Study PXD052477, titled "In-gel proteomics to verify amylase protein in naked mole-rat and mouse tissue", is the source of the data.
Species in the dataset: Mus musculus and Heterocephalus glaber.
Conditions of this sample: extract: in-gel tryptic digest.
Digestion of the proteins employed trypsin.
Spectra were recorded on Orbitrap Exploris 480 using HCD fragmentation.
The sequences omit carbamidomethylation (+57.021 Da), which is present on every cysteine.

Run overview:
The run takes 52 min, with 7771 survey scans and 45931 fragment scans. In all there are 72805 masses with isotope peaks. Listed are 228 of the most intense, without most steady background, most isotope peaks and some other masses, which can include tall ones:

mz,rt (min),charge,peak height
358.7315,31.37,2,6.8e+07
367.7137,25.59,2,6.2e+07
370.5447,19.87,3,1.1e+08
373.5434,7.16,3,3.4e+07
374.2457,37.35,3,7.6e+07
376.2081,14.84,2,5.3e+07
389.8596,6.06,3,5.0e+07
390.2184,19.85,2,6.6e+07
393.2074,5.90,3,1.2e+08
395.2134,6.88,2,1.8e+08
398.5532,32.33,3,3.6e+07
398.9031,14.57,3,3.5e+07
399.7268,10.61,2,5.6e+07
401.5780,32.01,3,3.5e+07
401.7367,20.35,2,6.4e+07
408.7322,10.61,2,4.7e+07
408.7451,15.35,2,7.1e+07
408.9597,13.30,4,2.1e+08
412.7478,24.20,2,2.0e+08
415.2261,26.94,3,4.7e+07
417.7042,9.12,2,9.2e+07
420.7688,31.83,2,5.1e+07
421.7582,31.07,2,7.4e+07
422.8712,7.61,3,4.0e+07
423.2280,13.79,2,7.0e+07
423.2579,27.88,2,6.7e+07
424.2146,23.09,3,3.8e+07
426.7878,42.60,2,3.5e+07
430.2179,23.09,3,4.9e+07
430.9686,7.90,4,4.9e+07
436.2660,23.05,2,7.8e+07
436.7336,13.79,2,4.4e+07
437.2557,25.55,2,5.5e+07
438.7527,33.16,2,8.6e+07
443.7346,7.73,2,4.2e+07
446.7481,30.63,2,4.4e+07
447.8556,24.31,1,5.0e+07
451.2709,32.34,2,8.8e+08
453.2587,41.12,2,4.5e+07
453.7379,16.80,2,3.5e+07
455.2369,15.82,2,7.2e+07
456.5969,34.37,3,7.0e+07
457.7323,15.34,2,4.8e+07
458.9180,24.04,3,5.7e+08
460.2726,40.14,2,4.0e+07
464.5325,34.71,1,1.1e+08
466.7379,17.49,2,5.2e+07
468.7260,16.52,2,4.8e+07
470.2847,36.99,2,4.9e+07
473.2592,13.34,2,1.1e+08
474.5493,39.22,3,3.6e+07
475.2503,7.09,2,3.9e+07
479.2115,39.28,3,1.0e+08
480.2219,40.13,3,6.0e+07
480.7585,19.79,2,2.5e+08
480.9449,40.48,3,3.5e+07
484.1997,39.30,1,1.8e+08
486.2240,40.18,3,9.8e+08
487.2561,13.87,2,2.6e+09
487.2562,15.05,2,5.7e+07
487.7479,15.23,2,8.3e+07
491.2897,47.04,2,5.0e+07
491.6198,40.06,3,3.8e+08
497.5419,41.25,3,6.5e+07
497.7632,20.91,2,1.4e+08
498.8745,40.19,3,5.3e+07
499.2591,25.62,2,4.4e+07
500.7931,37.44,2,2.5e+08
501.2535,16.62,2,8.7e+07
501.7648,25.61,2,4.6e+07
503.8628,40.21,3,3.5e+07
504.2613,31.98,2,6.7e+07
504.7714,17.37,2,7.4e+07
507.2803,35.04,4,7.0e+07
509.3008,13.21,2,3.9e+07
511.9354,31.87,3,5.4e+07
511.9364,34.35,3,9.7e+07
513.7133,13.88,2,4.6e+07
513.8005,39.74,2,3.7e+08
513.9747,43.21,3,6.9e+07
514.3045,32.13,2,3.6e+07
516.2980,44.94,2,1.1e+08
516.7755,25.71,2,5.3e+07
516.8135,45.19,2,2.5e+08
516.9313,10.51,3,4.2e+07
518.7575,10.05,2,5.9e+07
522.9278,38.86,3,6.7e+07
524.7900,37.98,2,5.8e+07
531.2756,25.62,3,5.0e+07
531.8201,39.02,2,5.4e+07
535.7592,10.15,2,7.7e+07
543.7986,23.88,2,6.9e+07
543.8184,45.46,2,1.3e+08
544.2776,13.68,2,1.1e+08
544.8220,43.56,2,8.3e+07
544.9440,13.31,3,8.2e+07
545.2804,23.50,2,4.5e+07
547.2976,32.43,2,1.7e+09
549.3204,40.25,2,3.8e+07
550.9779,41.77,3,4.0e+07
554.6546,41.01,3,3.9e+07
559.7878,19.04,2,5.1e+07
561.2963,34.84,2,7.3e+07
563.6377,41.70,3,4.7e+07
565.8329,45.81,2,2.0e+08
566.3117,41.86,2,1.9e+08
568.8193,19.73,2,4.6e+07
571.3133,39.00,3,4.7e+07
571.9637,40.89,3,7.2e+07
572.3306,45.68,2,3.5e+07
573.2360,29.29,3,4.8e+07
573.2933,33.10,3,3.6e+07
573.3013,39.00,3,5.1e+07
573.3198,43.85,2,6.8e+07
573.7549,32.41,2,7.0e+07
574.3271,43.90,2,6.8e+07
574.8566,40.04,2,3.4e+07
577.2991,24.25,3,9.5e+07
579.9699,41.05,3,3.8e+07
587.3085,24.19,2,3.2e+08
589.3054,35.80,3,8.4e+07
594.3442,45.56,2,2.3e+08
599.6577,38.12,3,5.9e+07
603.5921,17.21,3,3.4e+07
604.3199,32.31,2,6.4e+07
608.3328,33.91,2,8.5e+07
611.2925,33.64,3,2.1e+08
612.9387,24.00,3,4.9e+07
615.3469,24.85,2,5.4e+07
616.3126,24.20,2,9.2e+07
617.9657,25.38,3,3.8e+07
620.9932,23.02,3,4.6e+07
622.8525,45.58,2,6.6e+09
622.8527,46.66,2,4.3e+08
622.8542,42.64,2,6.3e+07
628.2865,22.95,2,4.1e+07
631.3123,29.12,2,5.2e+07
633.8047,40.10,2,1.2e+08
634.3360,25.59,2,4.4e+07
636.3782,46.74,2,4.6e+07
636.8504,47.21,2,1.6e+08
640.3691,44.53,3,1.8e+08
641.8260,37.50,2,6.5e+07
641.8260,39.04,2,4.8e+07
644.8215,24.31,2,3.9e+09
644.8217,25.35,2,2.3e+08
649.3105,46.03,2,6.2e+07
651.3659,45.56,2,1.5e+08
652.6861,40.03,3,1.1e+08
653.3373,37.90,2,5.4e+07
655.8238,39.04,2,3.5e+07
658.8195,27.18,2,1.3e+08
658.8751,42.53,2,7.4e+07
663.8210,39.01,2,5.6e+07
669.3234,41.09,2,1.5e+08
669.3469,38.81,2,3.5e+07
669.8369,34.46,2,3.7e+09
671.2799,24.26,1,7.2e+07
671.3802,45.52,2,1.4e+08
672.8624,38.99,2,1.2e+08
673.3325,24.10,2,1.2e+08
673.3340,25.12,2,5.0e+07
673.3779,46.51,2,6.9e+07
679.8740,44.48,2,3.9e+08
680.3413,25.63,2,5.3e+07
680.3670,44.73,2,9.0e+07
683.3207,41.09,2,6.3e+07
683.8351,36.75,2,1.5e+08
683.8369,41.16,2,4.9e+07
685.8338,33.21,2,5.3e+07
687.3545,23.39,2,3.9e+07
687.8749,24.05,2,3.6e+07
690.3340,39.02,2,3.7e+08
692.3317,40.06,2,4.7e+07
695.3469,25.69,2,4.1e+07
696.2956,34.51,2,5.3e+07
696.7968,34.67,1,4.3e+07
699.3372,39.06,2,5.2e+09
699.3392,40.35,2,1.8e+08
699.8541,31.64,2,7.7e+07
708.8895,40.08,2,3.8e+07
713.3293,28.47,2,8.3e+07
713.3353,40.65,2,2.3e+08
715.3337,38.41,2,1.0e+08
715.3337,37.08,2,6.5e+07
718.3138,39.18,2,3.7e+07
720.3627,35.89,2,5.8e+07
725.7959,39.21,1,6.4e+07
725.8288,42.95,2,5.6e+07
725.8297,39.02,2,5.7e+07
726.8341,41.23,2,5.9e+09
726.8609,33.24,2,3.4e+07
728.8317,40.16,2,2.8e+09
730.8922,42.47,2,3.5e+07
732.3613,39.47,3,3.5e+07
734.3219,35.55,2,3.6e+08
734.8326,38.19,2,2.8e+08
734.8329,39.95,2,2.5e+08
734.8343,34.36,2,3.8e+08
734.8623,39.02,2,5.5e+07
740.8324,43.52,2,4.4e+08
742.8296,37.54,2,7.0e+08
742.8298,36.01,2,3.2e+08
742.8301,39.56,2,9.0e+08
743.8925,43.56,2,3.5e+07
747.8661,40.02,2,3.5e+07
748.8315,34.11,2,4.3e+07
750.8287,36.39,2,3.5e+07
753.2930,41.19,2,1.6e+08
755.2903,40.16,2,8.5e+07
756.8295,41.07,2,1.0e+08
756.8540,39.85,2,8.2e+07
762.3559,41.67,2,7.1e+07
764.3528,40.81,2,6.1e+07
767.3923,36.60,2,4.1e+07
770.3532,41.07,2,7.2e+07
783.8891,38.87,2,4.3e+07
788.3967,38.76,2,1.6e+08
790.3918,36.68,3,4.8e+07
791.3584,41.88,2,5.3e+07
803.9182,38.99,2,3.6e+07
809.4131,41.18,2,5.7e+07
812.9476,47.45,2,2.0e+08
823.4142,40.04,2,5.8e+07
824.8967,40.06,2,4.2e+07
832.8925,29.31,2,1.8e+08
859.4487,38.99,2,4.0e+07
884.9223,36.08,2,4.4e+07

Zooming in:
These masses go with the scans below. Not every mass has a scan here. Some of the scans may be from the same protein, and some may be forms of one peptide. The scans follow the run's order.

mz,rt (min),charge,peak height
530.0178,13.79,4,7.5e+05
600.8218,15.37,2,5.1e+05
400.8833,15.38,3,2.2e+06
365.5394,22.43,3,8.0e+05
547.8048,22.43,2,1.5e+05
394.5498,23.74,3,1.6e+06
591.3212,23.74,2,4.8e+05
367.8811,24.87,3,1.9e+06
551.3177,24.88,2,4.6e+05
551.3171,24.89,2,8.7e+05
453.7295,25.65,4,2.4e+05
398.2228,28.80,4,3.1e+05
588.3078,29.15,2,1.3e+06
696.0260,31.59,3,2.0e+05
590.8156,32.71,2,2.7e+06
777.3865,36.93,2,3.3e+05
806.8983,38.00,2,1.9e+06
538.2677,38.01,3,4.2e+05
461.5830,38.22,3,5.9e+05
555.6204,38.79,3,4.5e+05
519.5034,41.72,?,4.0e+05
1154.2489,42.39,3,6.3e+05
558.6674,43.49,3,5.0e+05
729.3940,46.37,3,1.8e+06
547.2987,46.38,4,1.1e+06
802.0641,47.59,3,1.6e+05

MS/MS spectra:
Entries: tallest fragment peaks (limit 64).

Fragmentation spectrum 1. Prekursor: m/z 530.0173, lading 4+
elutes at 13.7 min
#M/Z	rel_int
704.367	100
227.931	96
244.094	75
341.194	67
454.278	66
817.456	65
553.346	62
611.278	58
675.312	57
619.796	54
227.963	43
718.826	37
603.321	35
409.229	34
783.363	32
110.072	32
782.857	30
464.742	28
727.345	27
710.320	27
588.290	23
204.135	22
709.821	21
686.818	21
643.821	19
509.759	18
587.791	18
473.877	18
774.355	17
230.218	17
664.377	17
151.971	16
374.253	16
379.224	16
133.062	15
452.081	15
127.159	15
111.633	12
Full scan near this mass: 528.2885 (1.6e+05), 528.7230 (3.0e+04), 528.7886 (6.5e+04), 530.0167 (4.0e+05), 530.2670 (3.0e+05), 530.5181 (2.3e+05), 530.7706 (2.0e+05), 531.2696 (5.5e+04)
Annotated peaks: 204.135 y2 +GK, 341.194 y3 +H, 454.278 y4 +I, 553.346 y5 +V, 611.278 b10 2+, 675.312 b11 2+ +Q, 718.826 b12 2+ +S, 782.857 b13 2+ +Q, 664.377 y6-NH3, 709.821 b12-H2O 2+, 110.072 imm. H, 710.320 b12-H2O 2+ iso1, 783.363 b13 2+ iso1
Candidates, best first:
1. TRETM[+15.9949]ATREEQSQVIHGK, probability 90%

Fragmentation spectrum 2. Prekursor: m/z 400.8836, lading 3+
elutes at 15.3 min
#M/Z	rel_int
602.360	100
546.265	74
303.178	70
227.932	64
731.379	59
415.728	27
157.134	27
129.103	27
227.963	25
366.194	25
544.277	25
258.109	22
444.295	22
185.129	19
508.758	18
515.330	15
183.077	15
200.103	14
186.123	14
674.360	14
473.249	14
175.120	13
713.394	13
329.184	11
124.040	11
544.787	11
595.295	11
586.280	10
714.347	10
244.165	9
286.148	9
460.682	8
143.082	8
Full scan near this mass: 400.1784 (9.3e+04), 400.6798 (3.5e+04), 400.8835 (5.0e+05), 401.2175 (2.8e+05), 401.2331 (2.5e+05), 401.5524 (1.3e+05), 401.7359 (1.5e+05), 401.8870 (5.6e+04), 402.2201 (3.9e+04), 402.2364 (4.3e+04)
Annotated peaks: 175.120 y1 +R, 303.178 y2 +Q, 546.265 y5 +GAD, 674.360 y6 +K, 731.379 y7 +G, 366.194 y7 2+, 415.728 y8 2+ +V, 508.758 y10 2+ +AD, 544.277 y11 2+ +A, 185.129 b2 +LA, 286.148 y2-NH3, 714.347 y7-NH3, 157.134 a2, 143.082 internal AA, 186.123 internal GK, 258.109 internal AAD
Candidates, best first:
1. LAADVGKGADQR, probability 99%

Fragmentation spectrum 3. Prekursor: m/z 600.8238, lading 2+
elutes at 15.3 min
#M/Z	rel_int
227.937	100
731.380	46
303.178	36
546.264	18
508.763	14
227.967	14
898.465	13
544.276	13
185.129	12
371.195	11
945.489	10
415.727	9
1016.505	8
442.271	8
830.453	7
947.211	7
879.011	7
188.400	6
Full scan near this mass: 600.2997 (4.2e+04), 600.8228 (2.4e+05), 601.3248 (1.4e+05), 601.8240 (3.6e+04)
Same neutral mass as scan 2, in a different charge state and at about the same time. Shared peaks include scan 2's b2, y2, y5, y7, y8 2+, y10 2+ and y11 2+.
Annotated peaks: 303.178 y2 +QR, 546.264 y5 +GAD, 731.380 y7 +GK, 830.453 y8 +V, 415.727 y8 2+, 945.489 y9 +D, 1016.505 y10 +A, 508.763 y10 2+, 544.276 y11 2+ +A, 185.129 b2 +LA, 371.195 b4 +AD, 898.465 b10
Candidates, best first:
1. LAADVGKGADQR, probability 99%

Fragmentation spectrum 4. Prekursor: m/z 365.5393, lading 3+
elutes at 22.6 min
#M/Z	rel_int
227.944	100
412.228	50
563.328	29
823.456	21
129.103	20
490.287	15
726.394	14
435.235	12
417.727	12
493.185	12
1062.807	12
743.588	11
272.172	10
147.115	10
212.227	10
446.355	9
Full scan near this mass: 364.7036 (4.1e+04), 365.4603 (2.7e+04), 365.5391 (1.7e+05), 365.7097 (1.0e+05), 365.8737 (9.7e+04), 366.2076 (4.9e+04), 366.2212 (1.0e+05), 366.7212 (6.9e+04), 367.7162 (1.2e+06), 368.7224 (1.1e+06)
Annotated peaks: 272.172 y2 +PR, 435.235 y3 +Y, 563.328 y4 +K, 726.394 y5 +Y, 823.456 y6 +P, 412.228 b7 2+
Candidates, best first:
1. VTAPYKYPR, probability 99%

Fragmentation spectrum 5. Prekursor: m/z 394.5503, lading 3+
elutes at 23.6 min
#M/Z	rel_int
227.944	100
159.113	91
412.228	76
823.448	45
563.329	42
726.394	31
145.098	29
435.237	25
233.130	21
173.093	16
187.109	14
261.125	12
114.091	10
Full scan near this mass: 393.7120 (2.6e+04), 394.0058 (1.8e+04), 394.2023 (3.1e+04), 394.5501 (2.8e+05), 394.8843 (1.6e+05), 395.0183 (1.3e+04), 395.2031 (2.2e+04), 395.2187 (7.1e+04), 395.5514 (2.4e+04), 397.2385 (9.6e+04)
Against scan 4, the neutral mass is about 87.03 Da heavier. Shared peaks include that scan's y3, y4, y5 and y6.
Annotated peaks: 435.237 y3 +YPR, 563.329 y4 +K, 726.394 y5 +Y, 823.448 y6 +P, 412.228 y6 2+, 187.109 b2 +SV, 159.113 a2, 145.098 internal TA-CO, 173.093 internal TA, 233.130 internal PY-CO, 261.125 internal PY
Candidates, best first:
1. SVTAPYKYPR, probability 99%

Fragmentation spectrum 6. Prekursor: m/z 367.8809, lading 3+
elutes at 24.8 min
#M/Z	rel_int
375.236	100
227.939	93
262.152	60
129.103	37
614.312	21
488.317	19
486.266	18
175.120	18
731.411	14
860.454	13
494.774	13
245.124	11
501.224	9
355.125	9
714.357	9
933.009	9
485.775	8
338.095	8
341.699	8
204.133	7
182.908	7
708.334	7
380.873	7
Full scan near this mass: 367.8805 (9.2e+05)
Annotated peaks: 175.120 y1 +R, 262.152 y2 +S, 375.236 y3 +I, 488.317 y4 +L, 731.411 y6 +QD, 860.454 y7 +E, 494.774 y8 2+ +K, 614.312 b5, 245.124 y2-NH3, 485.775 y8-H2O 2+, 486.266 y8-NH3 2+
Candidates, best first:
1. IKEQDLISR, probability 99%

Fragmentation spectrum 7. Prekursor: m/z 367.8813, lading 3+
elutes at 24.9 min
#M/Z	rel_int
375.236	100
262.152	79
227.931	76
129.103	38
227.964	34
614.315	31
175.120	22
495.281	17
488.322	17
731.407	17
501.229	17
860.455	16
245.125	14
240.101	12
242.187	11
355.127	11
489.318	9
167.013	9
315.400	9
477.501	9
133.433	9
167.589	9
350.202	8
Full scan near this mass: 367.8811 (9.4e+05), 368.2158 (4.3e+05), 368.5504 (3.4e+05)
Same precursor as scan 6 and at about the same time. Recurring here: that scan's b5, y1, y2, y3, y4, y6 and y7.
Annotated peaks: 175.120 y1 +R, 262.152 y2 +S, 375.236 y3 +I, 488.322 y4 +L, 731.407 y6 +QD, 860.455 y7 +E, 242.187 b2 +IK, 614.315 b5 +EQD, 245.125 y2-NH3, 501.229 internal KEQD
Candidates, best first:
1. IKEQDLISR, probability 99%

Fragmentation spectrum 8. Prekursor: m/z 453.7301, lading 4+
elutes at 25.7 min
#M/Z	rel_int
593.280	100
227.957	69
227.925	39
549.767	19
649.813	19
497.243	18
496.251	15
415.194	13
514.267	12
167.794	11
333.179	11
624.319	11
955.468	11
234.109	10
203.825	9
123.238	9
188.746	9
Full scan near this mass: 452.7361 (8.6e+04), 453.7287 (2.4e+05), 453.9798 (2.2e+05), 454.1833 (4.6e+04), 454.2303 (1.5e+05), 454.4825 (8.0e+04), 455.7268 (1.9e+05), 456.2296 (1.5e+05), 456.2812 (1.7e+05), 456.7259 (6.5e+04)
Annotated peaks: 549.767 y10 2+, 593.280 y11 2+ +S, 649.813 y12 2+ +L, 415.194 b4, 514.267 b5 +V, 496.251 b5-H2O, 497.243 b5-NH3
Candidates, best first:
1. QTANVLSGACGLHRGDR, probability 90%

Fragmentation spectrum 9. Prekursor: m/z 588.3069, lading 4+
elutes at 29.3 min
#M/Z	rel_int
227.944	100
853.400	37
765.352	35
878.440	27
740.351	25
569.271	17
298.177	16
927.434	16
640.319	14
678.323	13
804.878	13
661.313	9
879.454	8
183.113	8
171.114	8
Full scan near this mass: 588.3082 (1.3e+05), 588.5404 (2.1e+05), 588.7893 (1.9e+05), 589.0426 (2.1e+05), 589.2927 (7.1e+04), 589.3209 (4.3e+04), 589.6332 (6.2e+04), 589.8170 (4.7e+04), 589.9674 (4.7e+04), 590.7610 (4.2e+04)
Annotated peaks: none made
Candidates, best first: no reliable match

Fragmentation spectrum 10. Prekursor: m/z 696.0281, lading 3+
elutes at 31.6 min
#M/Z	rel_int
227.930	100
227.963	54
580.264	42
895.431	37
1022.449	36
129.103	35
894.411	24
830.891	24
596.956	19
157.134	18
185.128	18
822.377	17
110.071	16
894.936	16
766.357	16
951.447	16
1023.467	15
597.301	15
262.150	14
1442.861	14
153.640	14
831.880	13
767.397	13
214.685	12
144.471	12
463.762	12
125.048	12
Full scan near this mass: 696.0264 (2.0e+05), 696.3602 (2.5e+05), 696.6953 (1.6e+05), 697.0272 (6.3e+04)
Annotated peaks: 262.150 y2 +SR, 894.411 y7, 1022.449 y8 +Q, 580.264 y9 2+ +H, 766.357 y13 2+, 830.891 y14 2+ +E, 894.936 y15 2+ +K, 596.956 y15 3+, 185.128 b2 +AL, 822.377 y14-NH3 2+, 157.134 a2, 110.071 imm. H
Candidates, best first:
1. ALLKEASTIHQCVE[+14.0157]TESR, probability 20%
2. ALLKEASTIHQCVETE[+14.0157]SR, probability 20%
3. something else, probability 60%
Same sequence; the site is what is uncertain.

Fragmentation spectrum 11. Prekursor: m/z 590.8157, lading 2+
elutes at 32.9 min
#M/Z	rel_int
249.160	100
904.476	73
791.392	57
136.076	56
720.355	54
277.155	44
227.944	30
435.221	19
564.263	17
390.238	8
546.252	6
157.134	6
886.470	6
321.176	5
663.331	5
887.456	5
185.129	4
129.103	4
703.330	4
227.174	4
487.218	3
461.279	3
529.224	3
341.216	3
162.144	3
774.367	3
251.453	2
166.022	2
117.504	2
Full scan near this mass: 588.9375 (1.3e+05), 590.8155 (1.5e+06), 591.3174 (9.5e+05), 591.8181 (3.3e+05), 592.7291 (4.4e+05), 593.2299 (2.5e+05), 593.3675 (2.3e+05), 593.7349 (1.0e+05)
Annotated peaks: 663.331 y5, 791.392 y6 +Q, 904.476 y7 +L, 277.155 b2 +LY, 390.238 b3 +L, 774.367 y6-NH3, 886.470 y7-H2O, 887.456 y7-NH3, 249.160 a2, 136.076 imm. Y
Candidates, best first:
1. LYLQRNSMR, probability 30%
2. something else, probability 70%

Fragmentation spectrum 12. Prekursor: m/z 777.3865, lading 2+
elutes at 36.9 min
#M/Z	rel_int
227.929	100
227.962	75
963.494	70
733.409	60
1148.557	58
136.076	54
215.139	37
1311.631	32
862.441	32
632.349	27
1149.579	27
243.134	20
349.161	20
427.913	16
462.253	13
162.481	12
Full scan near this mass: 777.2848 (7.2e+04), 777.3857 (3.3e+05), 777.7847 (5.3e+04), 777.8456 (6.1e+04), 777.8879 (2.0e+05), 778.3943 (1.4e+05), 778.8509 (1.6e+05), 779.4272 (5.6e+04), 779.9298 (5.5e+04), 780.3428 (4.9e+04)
Annotated peaks: 349.161 y2 +CR[+14.0157], 462.253 y3 +I, 632.349 y5 +GL, 733.409 y6 +T, 862.441 y7 +E, 963.494 y8 +T, 1148.557 y10 +GQ, 1311.631 y11 +Y, 243.134 b2 +EI, 215.139 a2, 136.076 imm. Y
Candidates, best first:
1. EIYGQTETGLICR[+14.0157], probability 90%

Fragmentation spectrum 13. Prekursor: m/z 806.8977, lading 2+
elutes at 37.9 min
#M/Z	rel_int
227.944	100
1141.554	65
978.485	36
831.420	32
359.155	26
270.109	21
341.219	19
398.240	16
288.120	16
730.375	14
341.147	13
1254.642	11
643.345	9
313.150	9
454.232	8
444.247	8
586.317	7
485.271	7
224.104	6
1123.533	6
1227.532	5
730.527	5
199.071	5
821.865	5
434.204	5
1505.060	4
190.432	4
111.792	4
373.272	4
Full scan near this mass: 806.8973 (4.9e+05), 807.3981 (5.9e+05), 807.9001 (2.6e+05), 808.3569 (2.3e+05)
Annotated peaks: 341.219 y3 +PPK, 398.240 y4 +G, 485.271 y5 +S, 586.317 y6 +T, 643.345 y7 +G, 730.375 y8 +S, 831.420 y9 +T, 978.485 y10 +F, 1141.554 y11 +Y, 1254.642 y12 +I, 288.120 b3 +ESA, 359.155 b4 +A, 1123.533 y11-H2O, 199.071 b2-H2O, 270.109 b3-H2O, 341.147 b4-H2O, 454.232 b5-H2O
Candidates, best first:
1. ESAAIYFTSGTSGPPK, probability 99%

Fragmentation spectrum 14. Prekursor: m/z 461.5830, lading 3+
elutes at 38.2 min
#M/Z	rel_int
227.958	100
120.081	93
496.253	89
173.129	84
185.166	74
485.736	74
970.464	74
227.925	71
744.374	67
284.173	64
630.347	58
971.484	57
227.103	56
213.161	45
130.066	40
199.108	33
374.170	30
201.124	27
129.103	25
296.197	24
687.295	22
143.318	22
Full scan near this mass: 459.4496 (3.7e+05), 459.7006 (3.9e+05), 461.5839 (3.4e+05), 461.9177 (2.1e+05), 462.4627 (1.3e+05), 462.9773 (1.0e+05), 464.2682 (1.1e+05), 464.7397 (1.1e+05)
Annotated peaks: 284.173 y2 +HK, 496.253 y4 +PD, 744.374 y6 +FT, 970.464 y8 +PE, 485.736 y8 2+, 213.161 b2 +IV, 129.103 y1-H2O, 296.197 b3-H2O, 185.166 a2, 173.129 internal VT-CO, 199.108 internal TP, 201.124 internal VT, 227.103 internal PE, 374.170 internal PEF, 120.081 imm. F
Candidates, best first:
1. IVTVPEFTPDHK, probability 90%

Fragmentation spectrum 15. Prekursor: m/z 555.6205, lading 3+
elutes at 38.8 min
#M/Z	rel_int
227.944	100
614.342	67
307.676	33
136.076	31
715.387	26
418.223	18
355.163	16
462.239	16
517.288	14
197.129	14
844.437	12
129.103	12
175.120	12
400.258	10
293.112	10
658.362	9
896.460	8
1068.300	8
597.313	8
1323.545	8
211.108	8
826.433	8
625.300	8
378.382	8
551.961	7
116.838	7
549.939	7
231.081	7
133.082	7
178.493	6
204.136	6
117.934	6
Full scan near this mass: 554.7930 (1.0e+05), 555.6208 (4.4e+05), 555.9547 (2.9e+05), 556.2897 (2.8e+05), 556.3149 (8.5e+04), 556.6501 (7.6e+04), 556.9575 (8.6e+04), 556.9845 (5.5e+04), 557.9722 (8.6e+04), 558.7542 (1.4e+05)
Annotated peaks: 175.120 y1 +R, 418.223 y3 +GW, 517.288 y4 +V, 614.342 y5 +P, 307.676 y5 2+, 715.387 y6 +T, 844.437 y7 +E, 462.239 b4, 658.362 b6 +PV, 597.313 y5-NH3, 826.433 y7-H2O, 549.939 p-NH3 3+, 197.129 internal VP, 293.112 internal YE, 136.076 imm. Y
Candidates, best first:
1. SM[+15.9949]KVPVYETPVGWR, probability 99%

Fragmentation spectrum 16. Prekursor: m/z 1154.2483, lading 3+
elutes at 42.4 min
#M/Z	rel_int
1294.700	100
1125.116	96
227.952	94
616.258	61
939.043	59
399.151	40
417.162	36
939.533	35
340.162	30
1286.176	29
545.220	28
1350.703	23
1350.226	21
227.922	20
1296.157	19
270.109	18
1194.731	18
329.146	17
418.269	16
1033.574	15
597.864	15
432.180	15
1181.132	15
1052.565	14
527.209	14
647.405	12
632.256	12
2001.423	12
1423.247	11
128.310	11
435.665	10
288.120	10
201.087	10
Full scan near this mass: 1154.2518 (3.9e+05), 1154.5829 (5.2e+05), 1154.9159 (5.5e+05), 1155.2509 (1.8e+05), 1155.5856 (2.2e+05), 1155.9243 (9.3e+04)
Annotated peaks: 418.269 y4, 1194.731 y11, 597.864 y11 2+, 647.405 y12 2+ +V, 939.043 y18 2+, 1125.116 y22 2+, 1294.700 y25 2+ +PNQ, 1423.247 y27 2+ +EQ, 201.087 b2 +[+42.0106]-AS, 288.120 b3 +S, 417.162 b4 +E, 545.220 b5 +Q, 616.258 b6 +A, 1286.176 y25-NH3 2+, 1350.226 y26-NH3 2+, 270.109 b3-H2O, 399.151 b4-H2O, 527.209 b5-H2O, 329.146 internal EQA, 340.162 internal QPN
Candidates, best first:
1. [+42.0106]-ASSEQAEQPNQPSSTPGSENVVPREPLIATAVK, probability 90%

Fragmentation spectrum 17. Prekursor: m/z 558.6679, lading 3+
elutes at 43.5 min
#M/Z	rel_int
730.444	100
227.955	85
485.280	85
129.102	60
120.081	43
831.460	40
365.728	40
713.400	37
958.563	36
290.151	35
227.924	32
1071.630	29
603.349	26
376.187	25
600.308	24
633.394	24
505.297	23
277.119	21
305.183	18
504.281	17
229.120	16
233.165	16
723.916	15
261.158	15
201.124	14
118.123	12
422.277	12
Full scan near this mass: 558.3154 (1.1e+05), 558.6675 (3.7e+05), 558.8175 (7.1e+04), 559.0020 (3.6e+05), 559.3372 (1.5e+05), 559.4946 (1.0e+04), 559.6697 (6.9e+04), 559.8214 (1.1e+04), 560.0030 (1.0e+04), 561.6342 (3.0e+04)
Annotated peaks: 305.183 y3 +TGK, 505.297 y5 +TV, 633.394 y6 +K, 730.444 y7 +P, 365.728 y7 2+, 422.277 y8 2+ +L, 958.563 y9 +D, 1071.630 y10 +L, 723.916 y13 2+ +EFV, 504.281 b4, 603.349 b5 +V, 831.460 b7 +LD, 129.102 y1-H2O, 201.124 internal TV, 229.120 internal VE, 277.119 internal EF, 376.187 internal VEF, 120.081 imm. F
Candidates, best first:
1. KVEFVLDLPKTVTGK, probability 99%

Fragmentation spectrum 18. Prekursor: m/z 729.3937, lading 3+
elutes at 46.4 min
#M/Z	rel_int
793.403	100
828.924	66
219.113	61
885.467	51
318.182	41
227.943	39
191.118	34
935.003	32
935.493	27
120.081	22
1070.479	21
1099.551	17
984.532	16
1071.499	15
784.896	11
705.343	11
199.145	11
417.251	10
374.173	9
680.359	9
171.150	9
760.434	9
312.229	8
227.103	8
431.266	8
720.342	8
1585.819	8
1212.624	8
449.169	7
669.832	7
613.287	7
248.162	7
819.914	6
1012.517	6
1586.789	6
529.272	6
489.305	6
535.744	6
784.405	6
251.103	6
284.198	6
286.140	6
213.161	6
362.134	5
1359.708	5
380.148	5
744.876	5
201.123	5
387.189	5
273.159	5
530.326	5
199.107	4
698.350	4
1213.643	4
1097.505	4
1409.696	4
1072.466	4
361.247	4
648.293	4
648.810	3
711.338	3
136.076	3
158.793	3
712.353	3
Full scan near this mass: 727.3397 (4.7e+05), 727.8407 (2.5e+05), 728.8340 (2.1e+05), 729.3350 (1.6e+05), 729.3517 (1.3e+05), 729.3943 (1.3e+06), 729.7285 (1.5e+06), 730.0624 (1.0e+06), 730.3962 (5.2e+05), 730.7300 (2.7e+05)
Annotated peaks: 248.162 y2 +TK, 361.247 y3 +L, 489.305 y4 +Q, 760.434 y6 +RD, 1012.517 y8 +HD, 1099.551 y9 +S, 1212.624 y10 +L, 1359.708 y11 +F, 680.359 y11 2+, 744.876 y12 2+ +E, 1585.819 y13 +P, 793.403 y13 2+, 828.924 y14 2+ +A, 885.467 y15 2+ +L, 935.003 y16 2+ +V, 984.532 y17 2+ +V, 219.113 b2 +AF, 318.182 b3 +V, 417.251 b4 +V, 784.405 y13-H2O 2+, 784.896 y13-NH3 2+, 819.914 y14-H2O 2+, 191.118 a2, 171.150 internal VV-CO, 199.107 internal PE-CO, 199.145 internal VV, 201.123 internal LS, 213.161 internal VL, 227.103 internal PE, 284.198 internal VLA, 312.229 internal VVL, 374.173 internal PEF, 120.081 imm. F
Candidates, best first:
1. AFVVLAPEFLSHDRDQLTK, probability 99%

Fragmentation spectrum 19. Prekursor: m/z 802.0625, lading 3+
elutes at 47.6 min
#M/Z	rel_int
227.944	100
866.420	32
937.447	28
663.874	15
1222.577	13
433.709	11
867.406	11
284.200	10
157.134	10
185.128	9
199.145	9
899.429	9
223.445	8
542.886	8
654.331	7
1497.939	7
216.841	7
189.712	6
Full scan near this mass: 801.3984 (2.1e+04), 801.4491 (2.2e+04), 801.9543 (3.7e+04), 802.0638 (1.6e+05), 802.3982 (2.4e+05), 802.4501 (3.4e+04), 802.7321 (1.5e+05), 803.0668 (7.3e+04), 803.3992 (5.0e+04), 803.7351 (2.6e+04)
Annotated peaks: 654.331 y5, 866.420 y7 +PD, 433.709 y7 2+, 937.447 y8 +A, 1222.577 y11 +DAV, 185.128 b2 +AI, 284.200 b3 +V, 157.134 a2
Candidates, best first:
1. AIVAGDEVAQEVDAVAPDCSFLK, probability 90%

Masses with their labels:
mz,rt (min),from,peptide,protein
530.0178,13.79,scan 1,TRETM[+15.9949]ATREEQSQVIHGK,Titin (G5B0U1)
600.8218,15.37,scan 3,LAADVGKGADQR,SLC25A4
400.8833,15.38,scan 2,LAADVGKGADQR,SLC25A4
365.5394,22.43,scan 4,VTAPYKYPR,Acsm2 (or a close relative)
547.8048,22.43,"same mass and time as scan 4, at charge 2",VTAPYKYPR,Acsm2 (or a close relative)
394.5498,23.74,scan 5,SVTAPYKYPR,Acsm2 (or a close relative)
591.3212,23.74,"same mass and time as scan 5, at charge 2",SVTAPYKYPR,Acsm2 (or a close relative)
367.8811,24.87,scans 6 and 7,IKEQDLISR,Titin (G5B0U1)
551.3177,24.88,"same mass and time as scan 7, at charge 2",IKEQDLISR,Titin (G5B0U1)
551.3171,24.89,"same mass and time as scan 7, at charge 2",IKEQDLISR,Titin (G5B0U1)
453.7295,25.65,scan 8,QTANVLSGACGLHRGDR,Acsm2
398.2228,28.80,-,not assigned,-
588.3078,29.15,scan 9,not assigned,-
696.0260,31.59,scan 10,ALLKEASTIHQCVE[+14.0157]TESR (only a guess),"Acsm2, if the peptide is right"
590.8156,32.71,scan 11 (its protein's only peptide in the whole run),LYLQRNSMR (only a guess),"Slitrk3, if the peptide is right (rests on one peptide)"
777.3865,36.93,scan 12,EIYGQTETGLICR[+14.0157],Acsm2
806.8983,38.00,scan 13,ESAAIYFTSGTSGPPK,Acsm2
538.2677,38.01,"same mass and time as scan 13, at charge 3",ESAAIYFTSGTSGPPK,Acsm2
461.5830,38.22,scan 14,IVTVPEFTPDHK,Titin (G5B0U1)
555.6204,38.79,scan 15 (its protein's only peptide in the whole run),SM[+15.9949]KVPVYETPVGWR,Phosphoglucomutase-like protein 5 (G5BXE4) (rests on one peptide)
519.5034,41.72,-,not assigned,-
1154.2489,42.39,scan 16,[+42.0106]-ASSEQAEQPNQPSSTPGSENVVPREPLIATAVK,Pex14
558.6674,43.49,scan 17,KVEFVLDLPKTVTGK,Acsm2
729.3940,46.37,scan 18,AFVVLAPEFLSHDRDQLTK,Acsm2
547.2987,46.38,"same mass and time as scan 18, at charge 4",AFVVLAPEFLSHDRDQLTK,Acsm2
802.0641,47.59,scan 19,AIVAGDEVAQEVDAVAPDCSFLK,Acsm2

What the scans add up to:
- Scans 1, 6, 7 and 14: 3 peptides of Titin (GW7_13516, G5B0U1, Heterocephalus glaber). These scans cover residues 92-100, 147-164 and 4932-4943 of its 36507 residues.
- Scans 4, 5, 8, 12, 13, 17, 18 and 19: 8 peptides of Acyl-coenzyme A synthetase ACSM2, mitochondrial (Acsm2, Q8K0L3, Mus musculus). These scans cover residues 92-108, 156-178, 214-229, 360-372, 508-526 and 534-558 of its 575 residues. 2 of the peptides could also come from a close relative. Scan 10 may belong here too.